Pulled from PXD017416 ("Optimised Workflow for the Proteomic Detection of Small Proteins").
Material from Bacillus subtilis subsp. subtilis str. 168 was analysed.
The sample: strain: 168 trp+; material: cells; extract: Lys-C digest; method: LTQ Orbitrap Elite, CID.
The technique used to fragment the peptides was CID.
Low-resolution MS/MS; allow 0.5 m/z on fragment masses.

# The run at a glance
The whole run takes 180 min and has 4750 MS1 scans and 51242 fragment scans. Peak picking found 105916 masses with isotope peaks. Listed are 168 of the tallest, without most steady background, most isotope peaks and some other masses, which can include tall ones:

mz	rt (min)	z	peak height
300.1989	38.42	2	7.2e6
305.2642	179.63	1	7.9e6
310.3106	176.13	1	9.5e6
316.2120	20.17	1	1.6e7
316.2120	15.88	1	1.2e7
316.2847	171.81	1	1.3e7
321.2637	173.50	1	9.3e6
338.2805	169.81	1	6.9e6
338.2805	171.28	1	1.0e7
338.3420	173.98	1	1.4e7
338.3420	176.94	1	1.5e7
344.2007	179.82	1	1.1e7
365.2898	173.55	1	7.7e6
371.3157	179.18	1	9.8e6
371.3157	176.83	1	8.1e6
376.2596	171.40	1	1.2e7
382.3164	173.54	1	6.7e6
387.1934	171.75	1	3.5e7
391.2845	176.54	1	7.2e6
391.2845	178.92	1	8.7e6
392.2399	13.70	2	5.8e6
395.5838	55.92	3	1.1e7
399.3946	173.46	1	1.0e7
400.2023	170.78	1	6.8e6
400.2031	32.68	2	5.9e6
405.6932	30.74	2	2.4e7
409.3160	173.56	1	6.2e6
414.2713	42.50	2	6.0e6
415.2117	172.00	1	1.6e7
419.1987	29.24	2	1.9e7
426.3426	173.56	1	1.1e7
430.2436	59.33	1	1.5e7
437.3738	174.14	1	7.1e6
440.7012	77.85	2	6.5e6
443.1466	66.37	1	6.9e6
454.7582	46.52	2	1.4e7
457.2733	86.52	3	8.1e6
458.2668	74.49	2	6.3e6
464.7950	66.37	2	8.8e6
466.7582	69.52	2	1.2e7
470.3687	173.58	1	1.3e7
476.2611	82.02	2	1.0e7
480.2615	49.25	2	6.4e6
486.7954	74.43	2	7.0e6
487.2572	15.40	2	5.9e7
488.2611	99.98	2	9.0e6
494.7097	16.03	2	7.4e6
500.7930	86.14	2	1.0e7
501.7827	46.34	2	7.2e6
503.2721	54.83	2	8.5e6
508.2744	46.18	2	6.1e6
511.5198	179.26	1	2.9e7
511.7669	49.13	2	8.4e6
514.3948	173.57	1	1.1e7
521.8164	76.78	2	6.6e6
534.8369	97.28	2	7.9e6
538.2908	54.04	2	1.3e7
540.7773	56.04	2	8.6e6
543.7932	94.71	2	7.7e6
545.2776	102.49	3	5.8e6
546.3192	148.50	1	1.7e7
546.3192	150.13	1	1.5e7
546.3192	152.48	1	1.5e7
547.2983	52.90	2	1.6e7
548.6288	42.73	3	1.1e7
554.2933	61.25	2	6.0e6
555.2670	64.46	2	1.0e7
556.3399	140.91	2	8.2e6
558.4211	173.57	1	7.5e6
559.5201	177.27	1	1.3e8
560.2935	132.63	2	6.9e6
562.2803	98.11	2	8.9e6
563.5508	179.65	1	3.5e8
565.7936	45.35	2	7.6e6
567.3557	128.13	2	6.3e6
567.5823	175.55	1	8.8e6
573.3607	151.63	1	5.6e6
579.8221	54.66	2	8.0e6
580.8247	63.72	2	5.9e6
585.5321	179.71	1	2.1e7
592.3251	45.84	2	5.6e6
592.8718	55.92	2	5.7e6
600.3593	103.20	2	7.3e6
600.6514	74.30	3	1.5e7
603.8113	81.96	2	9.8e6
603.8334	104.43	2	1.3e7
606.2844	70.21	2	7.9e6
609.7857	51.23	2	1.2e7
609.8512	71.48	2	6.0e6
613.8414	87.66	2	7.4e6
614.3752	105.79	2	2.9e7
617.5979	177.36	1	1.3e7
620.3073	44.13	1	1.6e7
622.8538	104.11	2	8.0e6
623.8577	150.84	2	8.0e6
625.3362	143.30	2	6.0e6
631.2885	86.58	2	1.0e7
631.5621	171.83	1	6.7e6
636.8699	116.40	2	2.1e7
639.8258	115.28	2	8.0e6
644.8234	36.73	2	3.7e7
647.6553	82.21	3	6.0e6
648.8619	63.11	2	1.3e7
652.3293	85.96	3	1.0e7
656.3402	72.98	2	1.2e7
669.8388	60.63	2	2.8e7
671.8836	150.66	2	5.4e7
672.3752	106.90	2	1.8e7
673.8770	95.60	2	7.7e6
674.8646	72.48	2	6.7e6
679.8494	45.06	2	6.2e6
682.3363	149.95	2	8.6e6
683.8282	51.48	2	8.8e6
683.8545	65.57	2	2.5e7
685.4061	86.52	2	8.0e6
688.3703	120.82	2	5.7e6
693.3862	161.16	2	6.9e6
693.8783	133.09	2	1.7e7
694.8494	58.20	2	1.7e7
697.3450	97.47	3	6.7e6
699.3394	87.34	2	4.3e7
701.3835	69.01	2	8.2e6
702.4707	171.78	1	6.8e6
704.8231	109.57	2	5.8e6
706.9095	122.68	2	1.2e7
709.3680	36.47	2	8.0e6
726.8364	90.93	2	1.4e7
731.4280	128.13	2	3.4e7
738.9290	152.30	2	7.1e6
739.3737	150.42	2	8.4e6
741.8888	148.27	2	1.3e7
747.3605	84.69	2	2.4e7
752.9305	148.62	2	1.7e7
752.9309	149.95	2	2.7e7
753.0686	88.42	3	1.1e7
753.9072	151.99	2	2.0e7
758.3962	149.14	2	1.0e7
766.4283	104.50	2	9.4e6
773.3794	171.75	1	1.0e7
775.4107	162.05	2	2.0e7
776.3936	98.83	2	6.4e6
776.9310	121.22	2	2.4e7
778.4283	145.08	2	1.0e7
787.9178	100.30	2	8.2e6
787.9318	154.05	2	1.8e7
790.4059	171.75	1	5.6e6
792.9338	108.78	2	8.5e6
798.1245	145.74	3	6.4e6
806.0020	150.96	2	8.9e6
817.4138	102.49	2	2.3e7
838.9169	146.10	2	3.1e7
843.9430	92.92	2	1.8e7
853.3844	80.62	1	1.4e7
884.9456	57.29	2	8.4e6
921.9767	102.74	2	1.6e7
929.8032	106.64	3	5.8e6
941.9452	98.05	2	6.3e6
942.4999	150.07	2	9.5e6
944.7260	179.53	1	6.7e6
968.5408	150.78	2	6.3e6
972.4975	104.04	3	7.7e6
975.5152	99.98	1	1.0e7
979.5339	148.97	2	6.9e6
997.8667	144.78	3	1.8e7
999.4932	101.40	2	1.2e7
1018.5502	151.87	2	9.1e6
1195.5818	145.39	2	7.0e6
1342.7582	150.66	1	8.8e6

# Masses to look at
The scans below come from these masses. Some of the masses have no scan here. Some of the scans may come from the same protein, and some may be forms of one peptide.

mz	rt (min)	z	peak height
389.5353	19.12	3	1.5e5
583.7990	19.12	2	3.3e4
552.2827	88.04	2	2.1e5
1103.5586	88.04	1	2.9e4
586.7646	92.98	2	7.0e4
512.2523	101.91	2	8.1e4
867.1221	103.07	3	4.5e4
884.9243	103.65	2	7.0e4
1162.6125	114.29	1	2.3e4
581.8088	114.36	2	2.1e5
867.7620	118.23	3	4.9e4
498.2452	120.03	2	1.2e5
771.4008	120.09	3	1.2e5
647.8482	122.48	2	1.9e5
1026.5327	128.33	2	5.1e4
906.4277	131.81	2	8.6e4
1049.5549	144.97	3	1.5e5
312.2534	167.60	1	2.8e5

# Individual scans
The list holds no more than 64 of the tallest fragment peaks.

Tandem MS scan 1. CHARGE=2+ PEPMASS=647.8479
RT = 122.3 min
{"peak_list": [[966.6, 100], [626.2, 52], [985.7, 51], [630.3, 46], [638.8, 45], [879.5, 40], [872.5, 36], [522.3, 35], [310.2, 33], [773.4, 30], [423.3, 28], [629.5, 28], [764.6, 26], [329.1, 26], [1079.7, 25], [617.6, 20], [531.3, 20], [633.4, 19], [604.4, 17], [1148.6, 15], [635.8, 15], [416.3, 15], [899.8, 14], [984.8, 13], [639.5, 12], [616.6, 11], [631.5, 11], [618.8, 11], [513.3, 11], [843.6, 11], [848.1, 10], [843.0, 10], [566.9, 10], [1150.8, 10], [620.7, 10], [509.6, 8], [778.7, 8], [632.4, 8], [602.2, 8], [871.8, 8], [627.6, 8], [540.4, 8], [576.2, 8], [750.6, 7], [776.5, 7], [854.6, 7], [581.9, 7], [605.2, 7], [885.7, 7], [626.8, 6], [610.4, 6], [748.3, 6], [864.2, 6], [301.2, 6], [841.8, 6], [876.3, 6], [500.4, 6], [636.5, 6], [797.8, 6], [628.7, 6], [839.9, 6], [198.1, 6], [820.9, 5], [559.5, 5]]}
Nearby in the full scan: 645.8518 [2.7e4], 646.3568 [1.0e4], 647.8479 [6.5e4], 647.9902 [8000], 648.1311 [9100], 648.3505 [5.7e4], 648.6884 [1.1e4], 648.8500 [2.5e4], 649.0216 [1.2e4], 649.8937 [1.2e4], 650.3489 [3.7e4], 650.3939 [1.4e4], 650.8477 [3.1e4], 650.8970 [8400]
Best candidate: [Carbamyl]-TALSDIEVIYK
Confidence: 0.90
From: Valine--tRNA ligase (valS, Q05873)
Fragment assignments: {"198.1": "b2-H2O", "301.2": "a3", "310.2": "y2", "329.1": "b3", "416.3": "b4", "423.3": "y3", "513.3": "b5-H2O", "522.3": "y4", "531.3": "b5", "540.4": "y9^2", "566.9": "y10-H2O^2", "633.4": "y5-H2O", "638.8": "precursor-H2O^2", "764.6": "y6", "773.4": "b7", "854.6": "b8-H2O", "872.5": "b8", "879.5": "y7", "966.6": "y8", "985.7": "b9", "1079.7": "y9", "1148.6": "b10", "1150.8": "y10"}

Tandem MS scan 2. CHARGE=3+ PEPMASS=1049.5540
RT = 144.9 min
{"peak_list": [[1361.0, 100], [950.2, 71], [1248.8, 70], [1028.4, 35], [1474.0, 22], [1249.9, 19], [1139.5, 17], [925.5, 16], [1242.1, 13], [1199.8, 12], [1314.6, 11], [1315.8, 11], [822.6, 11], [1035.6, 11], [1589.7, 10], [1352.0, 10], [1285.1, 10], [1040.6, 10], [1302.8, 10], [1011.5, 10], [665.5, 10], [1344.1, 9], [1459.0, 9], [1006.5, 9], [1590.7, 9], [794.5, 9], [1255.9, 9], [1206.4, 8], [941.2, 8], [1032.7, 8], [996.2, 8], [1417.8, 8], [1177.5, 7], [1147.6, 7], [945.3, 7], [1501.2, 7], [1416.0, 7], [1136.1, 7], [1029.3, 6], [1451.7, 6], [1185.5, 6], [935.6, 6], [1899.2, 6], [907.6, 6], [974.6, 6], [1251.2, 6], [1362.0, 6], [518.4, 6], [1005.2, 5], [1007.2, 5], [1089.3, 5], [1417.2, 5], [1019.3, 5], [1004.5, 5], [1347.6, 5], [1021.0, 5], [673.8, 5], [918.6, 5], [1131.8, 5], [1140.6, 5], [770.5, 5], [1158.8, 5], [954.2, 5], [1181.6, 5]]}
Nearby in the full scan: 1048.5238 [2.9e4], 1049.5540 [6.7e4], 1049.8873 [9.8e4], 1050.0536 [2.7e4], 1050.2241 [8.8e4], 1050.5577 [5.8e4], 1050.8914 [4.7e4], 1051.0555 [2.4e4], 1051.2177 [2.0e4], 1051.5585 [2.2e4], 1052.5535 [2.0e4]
Best candidate: TVILPIVNREIPIVGDDYVDMEFGSGAVK
Confidence: 0.99
From: Valine--tRNA ligase (valS, Q05873)
Fragment assignments: {"518.4": "y6", "665.5": "y7", "794.5": "y8", "822.6": "a8", "925.5": "y9", "941.2": "y18-H2O^2", "950.2": "y18^2", "1004.5": "b18^2", "1006.5": "y19^2", "1040.6": "y10", "1139.5": "y11", "1140.6": "y11+i", "1206.4": "y22^2", "1242.1": "b22^2", "1248.8": "b11", "1249.9": "b11+i", "1255.9": "y23^2", "1302.8": "y12", "1344.1": "b24^2", "1361.0": "y25^2", "1416.0": "b26^2", "1459.0": "b13", "1474.0": "y27^2", "1589.7": "y15", "1590.7": "y15+i"}

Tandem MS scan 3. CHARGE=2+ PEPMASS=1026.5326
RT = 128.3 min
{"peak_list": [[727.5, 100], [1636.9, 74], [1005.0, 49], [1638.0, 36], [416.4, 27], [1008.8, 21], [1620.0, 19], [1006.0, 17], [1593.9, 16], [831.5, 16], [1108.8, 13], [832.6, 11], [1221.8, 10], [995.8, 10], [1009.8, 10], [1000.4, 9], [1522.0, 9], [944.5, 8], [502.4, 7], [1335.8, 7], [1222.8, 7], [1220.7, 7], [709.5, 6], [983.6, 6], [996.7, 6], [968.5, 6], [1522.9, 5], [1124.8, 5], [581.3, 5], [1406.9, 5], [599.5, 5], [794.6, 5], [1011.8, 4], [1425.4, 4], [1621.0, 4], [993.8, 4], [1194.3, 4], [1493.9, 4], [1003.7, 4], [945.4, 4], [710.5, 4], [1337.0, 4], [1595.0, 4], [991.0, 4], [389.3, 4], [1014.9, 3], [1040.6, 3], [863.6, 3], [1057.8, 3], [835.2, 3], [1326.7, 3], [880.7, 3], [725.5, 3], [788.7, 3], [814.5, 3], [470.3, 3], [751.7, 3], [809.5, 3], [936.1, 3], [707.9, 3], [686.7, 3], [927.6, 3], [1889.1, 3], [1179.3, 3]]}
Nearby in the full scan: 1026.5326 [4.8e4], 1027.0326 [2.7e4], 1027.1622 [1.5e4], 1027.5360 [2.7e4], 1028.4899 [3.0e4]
Best candidate: [Carbamyl]-GLIYRGEYIINWDPATK
Confidence: 0.80
From: Valine--tRNA ligase (valS, Q05873), if the peptide is right
Fragment assignments: {"416.4": "y4", "831.5": "y7", "832.6": "b7", "863.6": "y14^2", "927.6": "y8-NH3", "995.8": "b8", "996.7": "b8+i", "1040.6": "y9-NH3", "1057.8": "y9", "1108.8": "b9", "1220.7": "y10", "1221.8": "b10", "1222.8": "b10+i", "1335.8": "b11", "1337.0": "b11+i", "1406.9": "y12", "1493.9": "a12", "1522.0": "b12", "1522.9": "b12+i", "1620.0": "b13-NH3", "1621.0": "b13-NH3+i", "1636.9": "b13", "1638.0": "b13+i", "1889.1": "b16-NH3"}

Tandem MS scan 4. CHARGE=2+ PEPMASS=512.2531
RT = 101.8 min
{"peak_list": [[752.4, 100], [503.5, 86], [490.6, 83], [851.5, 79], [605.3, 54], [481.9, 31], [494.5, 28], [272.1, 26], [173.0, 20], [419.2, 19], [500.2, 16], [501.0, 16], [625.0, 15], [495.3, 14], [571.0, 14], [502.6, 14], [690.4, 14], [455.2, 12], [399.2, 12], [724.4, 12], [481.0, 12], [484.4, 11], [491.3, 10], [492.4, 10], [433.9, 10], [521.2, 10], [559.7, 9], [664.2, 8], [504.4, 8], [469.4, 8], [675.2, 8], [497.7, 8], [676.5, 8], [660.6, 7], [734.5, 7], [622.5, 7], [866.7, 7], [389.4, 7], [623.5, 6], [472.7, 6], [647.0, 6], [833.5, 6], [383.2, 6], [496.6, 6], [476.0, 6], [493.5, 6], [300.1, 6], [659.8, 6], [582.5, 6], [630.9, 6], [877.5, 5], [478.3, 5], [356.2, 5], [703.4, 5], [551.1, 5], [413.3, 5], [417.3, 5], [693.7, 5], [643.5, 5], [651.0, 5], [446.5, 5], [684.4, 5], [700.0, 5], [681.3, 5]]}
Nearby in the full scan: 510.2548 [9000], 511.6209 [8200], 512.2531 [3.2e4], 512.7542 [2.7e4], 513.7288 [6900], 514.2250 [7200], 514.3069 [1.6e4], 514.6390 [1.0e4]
Best candidate: [Carbamyl]-EVFSELEK
Confidence: 0.85
From: Sirohydrochlorin ferrochelatase (sirB, O34632)
Fragment assignments: {"173.0": "b1", "272.1": "b2", "389.4": "y3", "419.2": "b3", "503.5": "precursor-H2O^2", "605.3": "y5", "734.5": "y6-H2O", "752.4": "y6", "833.5": "y7-H2O", "851.5": "y7", "877.5": "b7"}

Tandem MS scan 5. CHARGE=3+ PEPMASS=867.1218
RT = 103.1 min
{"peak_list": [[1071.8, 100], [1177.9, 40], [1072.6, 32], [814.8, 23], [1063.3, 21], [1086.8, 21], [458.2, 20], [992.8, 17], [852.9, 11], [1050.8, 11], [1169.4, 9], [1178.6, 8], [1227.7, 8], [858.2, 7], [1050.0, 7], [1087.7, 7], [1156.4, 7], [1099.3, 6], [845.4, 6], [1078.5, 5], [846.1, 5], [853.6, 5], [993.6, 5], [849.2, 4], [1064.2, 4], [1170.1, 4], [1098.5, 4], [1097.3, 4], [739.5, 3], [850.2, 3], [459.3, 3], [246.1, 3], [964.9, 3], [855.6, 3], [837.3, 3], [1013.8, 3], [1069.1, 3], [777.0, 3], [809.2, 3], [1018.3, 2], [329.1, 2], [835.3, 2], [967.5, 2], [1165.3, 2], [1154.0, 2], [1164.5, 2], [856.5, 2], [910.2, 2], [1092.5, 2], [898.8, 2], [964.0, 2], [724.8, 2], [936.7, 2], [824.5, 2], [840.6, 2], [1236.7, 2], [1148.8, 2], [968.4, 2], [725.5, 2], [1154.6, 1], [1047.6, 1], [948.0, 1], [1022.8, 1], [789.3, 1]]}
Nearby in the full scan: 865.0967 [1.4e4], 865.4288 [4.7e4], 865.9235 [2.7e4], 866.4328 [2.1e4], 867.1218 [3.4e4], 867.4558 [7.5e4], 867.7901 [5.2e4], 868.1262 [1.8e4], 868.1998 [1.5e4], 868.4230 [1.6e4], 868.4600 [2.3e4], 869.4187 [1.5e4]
Best candidate: no confident match

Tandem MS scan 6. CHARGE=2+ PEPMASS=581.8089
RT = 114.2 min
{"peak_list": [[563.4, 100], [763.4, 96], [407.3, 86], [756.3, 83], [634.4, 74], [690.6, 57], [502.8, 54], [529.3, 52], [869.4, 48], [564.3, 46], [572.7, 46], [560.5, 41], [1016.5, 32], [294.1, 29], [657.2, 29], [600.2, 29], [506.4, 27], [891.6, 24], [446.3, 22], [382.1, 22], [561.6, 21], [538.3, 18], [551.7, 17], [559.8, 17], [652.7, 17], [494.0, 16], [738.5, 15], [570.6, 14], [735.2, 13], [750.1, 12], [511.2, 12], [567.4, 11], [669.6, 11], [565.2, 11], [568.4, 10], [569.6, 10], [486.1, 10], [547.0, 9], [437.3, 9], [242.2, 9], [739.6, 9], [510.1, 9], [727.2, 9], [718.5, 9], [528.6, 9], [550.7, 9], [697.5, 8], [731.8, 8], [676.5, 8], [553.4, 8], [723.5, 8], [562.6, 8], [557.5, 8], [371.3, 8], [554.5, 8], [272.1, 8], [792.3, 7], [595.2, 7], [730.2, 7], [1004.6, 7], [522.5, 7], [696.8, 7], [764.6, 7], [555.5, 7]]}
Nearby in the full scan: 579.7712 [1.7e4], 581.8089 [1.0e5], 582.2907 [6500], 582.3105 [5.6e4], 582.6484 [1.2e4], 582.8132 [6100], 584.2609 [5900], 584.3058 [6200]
Best candidate: [Carbamyl]-DLQEAGVLFK
Confidence: 0.90
From: Valine--tRNA ligase (valS, Q05873)
Fragment assignments: {"272.1": "b2", "294.1": "y2", "382.1": "b3-H2O", "407.3": "y3", "446.3": "y8^2", "502.8": "y9^2", "506.4": "y4", "511.2": "b4-H2O", "529.3": "b4", "563.4": "y5", "564.3": "y5+i", "572.7": "precursor-H2O^2", "600.2": "b5", "634.4": "y6", "657.2": "b6", "756.3": "b7", "763.4": "y7", "869.4": "b8", "891.6": "y8", "1004.6": "y9", "1016.5": "b9"}

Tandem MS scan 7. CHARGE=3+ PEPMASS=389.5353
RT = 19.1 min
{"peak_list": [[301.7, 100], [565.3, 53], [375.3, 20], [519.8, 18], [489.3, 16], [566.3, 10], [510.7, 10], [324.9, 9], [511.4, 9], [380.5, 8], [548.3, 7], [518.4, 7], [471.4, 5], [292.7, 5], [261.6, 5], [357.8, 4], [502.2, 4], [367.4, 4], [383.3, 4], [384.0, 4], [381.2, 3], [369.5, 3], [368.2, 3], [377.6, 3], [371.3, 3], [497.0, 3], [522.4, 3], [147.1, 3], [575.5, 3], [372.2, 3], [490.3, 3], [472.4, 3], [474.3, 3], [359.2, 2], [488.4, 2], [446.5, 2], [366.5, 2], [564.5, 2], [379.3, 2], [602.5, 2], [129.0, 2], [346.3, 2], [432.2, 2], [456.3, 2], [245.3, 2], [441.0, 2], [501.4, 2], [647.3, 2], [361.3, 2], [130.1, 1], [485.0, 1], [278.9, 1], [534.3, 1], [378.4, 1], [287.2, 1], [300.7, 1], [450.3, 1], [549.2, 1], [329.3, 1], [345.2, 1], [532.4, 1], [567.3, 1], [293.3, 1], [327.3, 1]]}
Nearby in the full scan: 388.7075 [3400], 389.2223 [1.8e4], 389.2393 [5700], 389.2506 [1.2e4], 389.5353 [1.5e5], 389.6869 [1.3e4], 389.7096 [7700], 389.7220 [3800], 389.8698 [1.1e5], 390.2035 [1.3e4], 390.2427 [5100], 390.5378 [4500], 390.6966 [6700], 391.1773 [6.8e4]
Best candidate: [Carbamyl]-SRYDLGREK
Confidence: 0.85
From: Valine--tRNA ligase (valS, Q05873)
Fragment assignments: {"147.1": "y1", "301.7": "y5^2", "489.3": "y4", "490.3": "y4+i", "510.7": "b8^2", "565.3": "b4", "566.3": "b4+i"}

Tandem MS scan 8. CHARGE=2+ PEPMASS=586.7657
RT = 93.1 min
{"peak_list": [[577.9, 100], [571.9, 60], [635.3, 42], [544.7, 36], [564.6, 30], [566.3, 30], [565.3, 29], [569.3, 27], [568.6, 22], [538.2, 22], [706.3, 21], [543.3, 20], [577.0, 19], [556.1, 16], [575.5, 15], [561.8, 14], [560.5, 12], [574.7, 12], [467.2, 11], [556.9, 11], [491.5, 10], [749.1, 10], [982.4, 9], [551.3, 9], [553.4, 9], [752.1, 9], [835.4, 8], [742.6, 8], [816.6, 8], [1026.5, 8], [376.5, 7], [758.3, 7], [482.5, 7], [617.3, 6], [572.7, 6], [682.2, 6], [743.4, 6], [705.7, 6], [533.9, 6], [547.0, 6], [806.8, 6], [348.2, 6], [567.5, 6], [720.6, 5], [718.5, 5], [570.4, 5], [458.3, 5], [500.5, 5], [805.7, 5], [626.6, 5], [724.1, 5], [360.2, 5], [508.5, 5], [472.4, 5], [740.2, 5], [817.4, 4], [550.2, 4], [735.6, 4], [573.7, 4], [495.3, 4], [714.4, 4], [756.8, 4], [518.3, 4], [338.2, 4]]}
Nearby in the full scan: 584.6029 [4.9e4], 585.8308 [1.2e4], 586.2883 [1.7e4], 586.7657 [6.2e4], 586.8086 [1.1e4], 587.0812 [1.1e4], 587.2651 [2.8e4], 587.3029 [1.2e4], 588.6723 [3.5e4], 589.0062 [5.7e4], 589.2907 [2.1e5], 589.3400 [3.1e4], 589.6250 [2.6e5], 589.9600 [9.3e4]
Best candidate: [Carbamyl]-FFEAGSDQTK
Confidence: 0.85
From: Valine--tRNA ligase (valS, Q05873)
Fragment assignments: {"338.2": "b2", "467.2": "b3", "538.2": "b4", "577.9": "precursor-H2O^2", "617.3": "y6-H2O", "635.3": "y6", "682.2": "b6", "706.3": "y7", "835.4": "y8", "982.4": "y9", "1026.5": "b9"}

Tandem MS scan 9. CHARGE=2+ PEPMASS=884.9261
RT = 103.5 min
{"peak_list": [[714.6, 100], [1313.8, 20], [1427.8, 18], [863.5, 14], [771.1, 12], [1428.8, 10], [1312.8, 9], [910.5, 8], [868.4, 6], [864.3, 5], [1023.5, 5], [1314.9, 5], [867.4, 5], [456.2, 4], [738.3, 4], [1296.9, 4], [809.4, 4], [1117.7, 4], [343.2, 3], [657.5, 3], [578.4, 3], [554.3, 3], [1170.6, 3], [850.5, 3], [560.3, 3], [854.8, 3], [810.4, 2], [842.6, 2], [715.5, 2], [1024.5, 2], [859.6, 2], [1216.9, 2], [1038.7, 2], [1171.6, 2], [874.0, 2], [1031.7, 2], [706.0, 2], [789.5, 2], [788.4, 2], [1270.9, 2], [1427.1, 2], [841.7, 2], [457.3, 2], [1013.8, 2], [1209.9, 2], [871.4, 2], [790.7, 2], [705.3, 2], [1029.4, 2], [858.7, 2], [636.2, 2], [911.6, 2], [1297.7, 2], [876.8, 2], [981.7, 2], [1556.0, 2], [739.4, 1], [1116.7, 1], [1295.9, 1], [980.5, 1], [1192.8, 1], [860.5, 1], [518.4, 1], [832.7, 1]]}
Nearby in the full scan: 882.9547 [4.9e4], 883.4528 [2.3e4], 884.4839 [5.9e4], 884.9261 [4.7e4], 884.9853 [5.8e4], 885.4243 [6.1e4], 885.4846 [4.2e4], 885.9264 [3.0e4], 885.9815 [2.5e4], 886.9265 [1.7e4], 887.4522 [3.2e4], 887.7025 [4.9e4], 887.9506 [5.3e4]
Best candidate: EVIPC[Carbamidomethyl]FLTAC[Carbamidomethyl]GPNYK
Confidence: 0.99
From: Sirohydrochlorin ferrochelatase (sirB, O34632)
Fragment assignments: {"560.3": "y5-H2O", "578.4": "y5", "714.6": "y12^2", "738.3": "y6", "739.4": "y6+i", "771.1": "y13^2", "809.4": "y7", "810.4": "y7+i", "859.6": "b7", "860.5": "b7+i", "910.5": "y8", "911.6": "y8+i", "1023.5": "y9", "1024.5": "y9+i", "1170.6": "y10", "1171.6": "y10+i", "1427.8": "y12", "1428.8": "y12+i"}

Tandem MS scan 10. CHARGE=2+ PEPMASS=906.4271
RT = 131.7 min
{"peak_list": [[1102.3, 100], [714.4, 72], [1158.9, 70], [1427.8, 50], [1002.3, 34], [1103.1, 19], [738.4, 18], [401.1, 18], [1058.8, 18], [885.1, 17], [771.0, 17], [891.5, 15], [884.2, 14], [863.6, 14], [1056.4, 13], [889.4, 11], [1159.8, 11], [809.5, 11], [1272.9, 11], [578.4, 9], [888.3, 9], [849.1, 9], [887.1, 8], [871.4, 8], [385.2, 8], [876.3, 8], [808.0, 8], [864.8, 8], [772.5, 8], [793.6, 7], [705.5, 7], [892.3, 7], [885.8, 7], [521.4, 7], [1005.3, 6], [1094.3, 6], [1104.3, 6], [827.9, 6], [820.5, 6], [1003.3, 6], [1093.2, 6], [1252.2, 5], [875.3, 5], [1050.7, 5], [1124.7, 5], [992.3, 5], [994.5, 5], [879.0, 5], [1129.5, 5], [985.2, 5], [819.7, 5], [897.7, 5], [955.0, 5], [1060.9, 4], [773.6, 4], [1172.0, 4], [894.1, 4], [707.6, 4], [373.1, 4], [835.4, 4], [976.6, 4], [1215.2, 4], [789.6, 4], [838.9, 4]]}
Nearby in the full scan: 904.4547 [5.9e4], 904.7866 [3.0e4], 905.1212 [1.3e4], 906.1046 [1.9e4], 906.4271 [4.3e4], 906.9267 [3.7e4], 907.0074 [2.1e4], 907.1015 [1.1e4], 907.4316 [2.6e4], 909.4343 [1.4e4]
Relative to scan 9, this peptide measures about 43.00 Da heavier. Shared peaks include that scan's y5, y6, y7, y12, y12^2 and y13^2.
Best candidate: [Carbamyl]-EVIPC[Carbamidomethyl]FLTAC[Carbamidomethyl]GPNYK
Confidence: 0.85
From: Sirohydrochlorin ferrochelatase (sirB, O34632)
Fragment assignments: {"385.2": "b3", "521.4": "y4", "578.4": "y5", "714.4": "y12^2", "738.4": "y6", "771.0": "y13^2", "789.6": "b6", "809.5": "y7", "820.5": "y14^2", "897.7": "precursor-H2O^2", "1427.8": "y12"}

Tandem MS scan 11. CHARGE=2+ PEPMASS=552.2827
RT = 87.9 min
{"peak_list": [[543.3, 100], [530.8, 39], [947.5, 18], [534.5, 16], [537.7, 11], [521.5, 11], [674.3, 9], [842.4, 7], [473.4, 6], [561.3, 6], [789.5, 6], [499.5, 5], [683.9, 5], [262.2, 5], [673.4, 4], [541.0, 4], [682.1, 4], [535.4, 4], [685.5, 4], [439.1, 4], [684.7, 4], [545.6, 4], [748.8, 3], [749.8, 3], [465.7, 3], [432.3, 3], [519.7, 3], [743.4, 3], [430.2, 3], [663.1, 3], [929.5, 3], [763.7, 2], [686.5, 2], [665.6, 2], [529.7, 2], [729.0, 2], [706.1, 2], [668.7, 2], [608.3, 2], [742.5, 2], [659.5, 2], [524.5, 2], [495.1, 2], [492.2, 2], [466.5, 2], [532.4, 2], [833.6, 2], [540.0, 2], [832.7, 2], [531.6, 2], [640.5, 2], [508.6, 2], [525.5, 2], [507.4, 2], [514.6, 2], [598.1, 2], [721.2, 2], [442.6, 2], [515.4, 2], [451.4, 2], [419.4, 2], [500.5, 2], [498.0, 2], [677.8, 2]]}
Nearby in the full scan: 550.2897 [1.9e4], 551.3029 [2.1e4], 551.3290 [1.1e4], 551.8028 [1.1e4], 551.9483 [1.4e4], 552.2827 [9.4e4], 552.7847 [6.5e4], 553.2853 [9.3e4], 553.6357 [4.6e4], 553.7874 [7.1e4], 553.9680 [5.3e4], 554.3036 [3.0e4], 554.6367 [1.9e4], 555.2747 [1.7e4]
Best candidate: [Carbamyl]-IGTDIEAVDK
Confidence: 0.90
From: Valine--tRNA ligase (valS, Q05873)
Fragment assignments: {"262.2": "y2", "430.2": "b4", "432.3": "y4", "561.3": "y5", "674.3": "y6", "743.4": "b7", "789.5": "y7", "842.4": "b8", "947.5": "y9"}

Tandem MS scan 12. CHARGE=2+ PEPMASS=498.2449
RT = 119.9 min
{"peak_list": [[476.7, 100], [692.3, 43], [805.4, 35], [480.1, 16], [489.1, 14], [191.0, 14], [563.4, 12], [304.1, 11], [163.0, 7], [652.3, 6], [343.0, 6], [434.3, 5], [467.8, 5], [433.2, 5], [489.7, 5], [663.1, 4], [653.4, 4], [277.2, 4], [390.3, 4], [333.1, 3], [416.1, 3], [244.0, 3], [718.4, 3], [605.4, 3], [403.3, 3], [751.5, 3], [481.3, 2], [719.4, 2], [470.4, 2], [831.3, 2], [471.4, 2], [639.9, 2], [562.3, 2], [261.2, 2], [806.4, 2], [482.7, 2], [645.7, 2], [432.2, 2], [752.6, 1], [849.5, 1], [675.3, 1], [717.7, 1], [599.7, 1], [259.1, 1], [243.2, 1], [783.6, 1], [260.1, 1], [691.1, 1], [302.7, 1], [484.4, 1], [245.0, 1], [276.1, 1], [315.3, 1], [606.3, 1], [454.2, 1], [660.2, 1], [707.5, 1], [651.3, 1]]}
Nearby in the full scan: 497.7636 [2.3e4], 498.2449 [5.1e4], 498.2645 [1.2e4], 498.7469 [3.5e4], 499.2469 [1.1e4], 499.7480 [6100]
Best candidate: [Carbamyl]-FLEETWK
Confidence: 0.85
From: Valine--tRNA ligase (valS, Q05873)
Fragment assignments: {"163.0": "a1", "191.0": "b1", "304.1": "b2", "333.1": "y2", "403.3": "y6^2", "433.2": "b3", "434.3": "y3", "489.1": "precursor-H2O^2", "562.3": "b4", "563.4": "y4", "692.3": "y5", "805.4": "y6", "806.4": "y6+i", "831.3": "b6-H2O"}

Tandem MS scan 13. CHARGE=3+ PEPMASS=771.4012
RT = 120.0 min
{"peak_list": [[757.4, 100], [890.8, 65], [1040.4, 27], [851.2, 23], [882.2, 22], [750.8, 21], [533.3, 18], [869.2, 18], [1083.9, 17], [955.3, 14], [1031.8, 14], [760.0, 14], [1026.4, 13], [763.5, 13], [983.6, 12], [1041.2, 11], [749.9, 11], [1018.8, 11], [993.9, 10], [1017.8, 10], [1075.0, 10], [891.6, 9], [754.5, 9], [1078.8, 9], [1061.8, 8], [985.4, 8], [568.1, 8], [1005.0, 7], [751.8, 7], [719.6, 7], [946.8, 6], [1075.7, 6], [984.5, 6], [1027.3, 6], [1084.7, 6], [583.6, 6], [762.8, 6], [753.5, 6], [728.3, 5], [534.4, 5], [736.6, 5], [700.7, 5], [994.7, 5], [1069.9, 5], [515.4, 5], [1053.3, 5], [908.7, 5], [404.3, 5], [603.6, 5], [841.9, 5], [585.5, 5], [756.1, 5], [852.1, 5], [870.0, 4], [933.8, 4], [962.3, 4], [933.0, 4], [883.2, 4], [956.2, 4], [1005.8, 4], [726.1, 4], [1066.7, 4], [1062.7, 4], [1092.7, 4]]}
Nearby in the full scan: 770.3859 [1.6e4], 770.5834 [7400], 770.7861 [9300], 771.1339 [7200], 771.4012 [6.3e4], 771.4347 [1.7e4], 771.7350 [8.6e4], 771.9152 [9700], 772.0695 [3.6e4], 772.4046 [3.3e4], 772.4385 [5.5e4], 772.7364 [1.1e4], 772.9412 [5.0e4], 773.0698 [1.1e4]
Best candidate: [Carbamyl]-LGLGLDYSRERFTLDEGLSK
Confidence: 0.80
From: Valine--tRNA ligase (valS, Q05873), if the peptide is right
Fragment assignments: {"404.3": "y4", "533.3": "y5", "534.4": "y5+i", "757.4": "b7-H2O", "851.2": "y14^2", "890.8": "b15^2", "955.3": "b16^2", "983.6": "b17^2", "993.9": "y17^2", "1040.4": "b18^2", "1078.8": "y19^2", "1083.9": "b19^2"}

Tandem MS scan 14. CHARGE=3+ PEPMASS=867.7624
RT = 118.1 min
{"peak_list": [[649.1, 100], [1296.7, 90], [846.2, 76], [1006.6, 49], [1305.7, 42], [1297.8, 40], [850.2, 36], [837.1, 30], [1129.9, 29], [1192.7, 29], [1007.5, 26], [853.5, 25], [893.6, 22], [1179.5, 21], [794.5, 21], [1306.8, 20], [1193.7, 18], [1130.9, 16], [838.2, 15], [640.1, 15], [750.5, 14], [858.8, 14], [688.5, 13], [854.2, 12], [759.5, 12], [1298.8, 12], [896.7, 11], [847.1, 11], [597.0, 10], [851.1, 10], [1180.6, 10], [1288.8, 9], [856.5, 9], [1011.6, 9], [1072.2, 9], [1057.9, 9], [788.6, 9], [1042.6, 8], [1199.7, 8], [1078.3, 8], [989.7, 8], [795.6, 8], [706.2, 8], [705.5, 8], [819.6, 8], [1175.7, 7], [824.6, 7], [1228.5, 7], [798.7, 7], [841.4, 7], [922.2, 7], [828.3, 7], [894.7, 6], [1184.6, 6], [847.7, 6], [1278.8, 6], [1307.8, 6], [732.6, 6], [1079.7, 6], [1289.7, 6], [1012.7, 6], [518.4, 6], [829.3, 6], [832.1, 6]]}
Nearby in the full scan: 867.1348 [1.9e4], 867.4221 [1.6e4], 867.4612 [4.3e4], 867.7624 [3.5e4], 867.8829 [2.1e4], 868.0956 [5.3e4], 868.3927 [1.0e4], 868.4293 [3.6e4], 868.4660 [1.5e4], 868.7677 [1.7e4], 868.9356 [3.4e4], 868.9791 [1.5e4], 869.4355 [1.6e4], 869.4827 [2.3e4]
Best candidate: [Carbamyl]-RMQGYDVLWLPGMDHAGIATQAK
Confidence: 0.65
From: Valine--tRNA ligase (valS, Q05873), if the peptide is right
Fragment assignments: {"518.4": "y5", "597.0": "b9^2", "649.1": "y13^2", "688.5": "y7", "705.5": "y14^2", "759.5": "y8", "794.5": "b6", "795.6": "b6+i", "798.7": "y15^2", "846.2": "y16-H2O^2", "853.5": "b14^2", "893.6": "b7", "894.7": "b7+i", "896.7": "y9", "922.2": "b15^2", "1006.6": "b8", "1007.5": "b8+i", "1011.6": "y10", "1012.7": "y10+i", "1042.6": "b18^2", "1072.2": "y20^2", "1078.3": "b19^2", "1175.7": "b9-NH3", "1192.7": "b9 or b21^2", "1199.7": "y12", "1278.8": "y13-H2O", "1296.7": "y13", "1297.8": "y13+i", "1305.7": "b10", "1306.8": "b10+i"}

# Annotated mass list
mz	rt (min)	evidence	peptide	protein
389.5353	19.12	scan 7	[Carbamyl]-SRYDLGREK	valS
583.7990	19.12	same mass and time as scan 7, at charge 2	[Carbamyl]-SRYDLGREK	valS
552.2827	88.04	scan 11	[Carbamyl]-IGTDIEAVDK	valS
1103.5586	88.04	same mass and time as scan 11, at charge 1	[Carbamyl]-IGTDIEAVDK	valS
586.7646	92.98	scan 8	[Carbamyl]-FFEAGSDQTK	valS
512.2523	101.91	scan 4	[Carbamyl]-EVFSELEK	sirB
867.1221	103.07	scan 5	unknown	-
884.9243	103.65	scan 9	EVIPC[Carbamidomethyl]FLTAC[Carbamidomethyl]GPNYK	sirB
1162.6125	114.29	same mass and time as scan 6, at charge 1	[Carbamyl]-DLQEAGVLFK	valS
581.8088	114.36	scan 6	[Carbamyl]-DLQEAGVLFK	valS
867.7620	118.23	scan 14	[Carbamyl]-RMQGYDVLWLPGMDHAGIATQAK (uncertain)	valS, if the peptide is right
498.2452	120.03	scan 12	[Carbamyl]-FLEETWK	valS
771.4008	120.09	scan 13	[Carbamyl]-LGLGLDYSRERFTLDEGLSK (uncertain)	valS, if the peptide is right
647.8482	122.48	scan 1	[Carbamyl]-TALSDIEVIYK	valS
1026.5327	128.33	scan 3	[Carbamyl]-GLIYRGEYIINWDPATK (uncertain)	valS, if the peptide is right
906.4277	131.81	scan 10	[Carbamyl]-EVIPC[Carbamidomethyl]FLTAC[Carbamidomethyl]GPNYK	sirB
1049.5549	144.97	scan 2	TVILPIVNREIPIVGDDYVDMEFGSGAVK	valS
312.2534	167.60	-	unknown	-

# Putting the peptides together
- Scans 1, 2, 6, 7, 8, 11 and 12: 7 peptides of Valine--tRNA ligase (valS, Q05873). These scans cover residues 30-39, 107-122, 187-197, 249-277, 329-338 and 785-794 of its 880 residues. Scans 3, 13 and 14 may belong here too.
- Scans 4, 9 and 10: 2 peptides of Sirohydrochlorin ferrochelatase (sirB, O34632). These scans cover residues 160-182 of its 261 residues.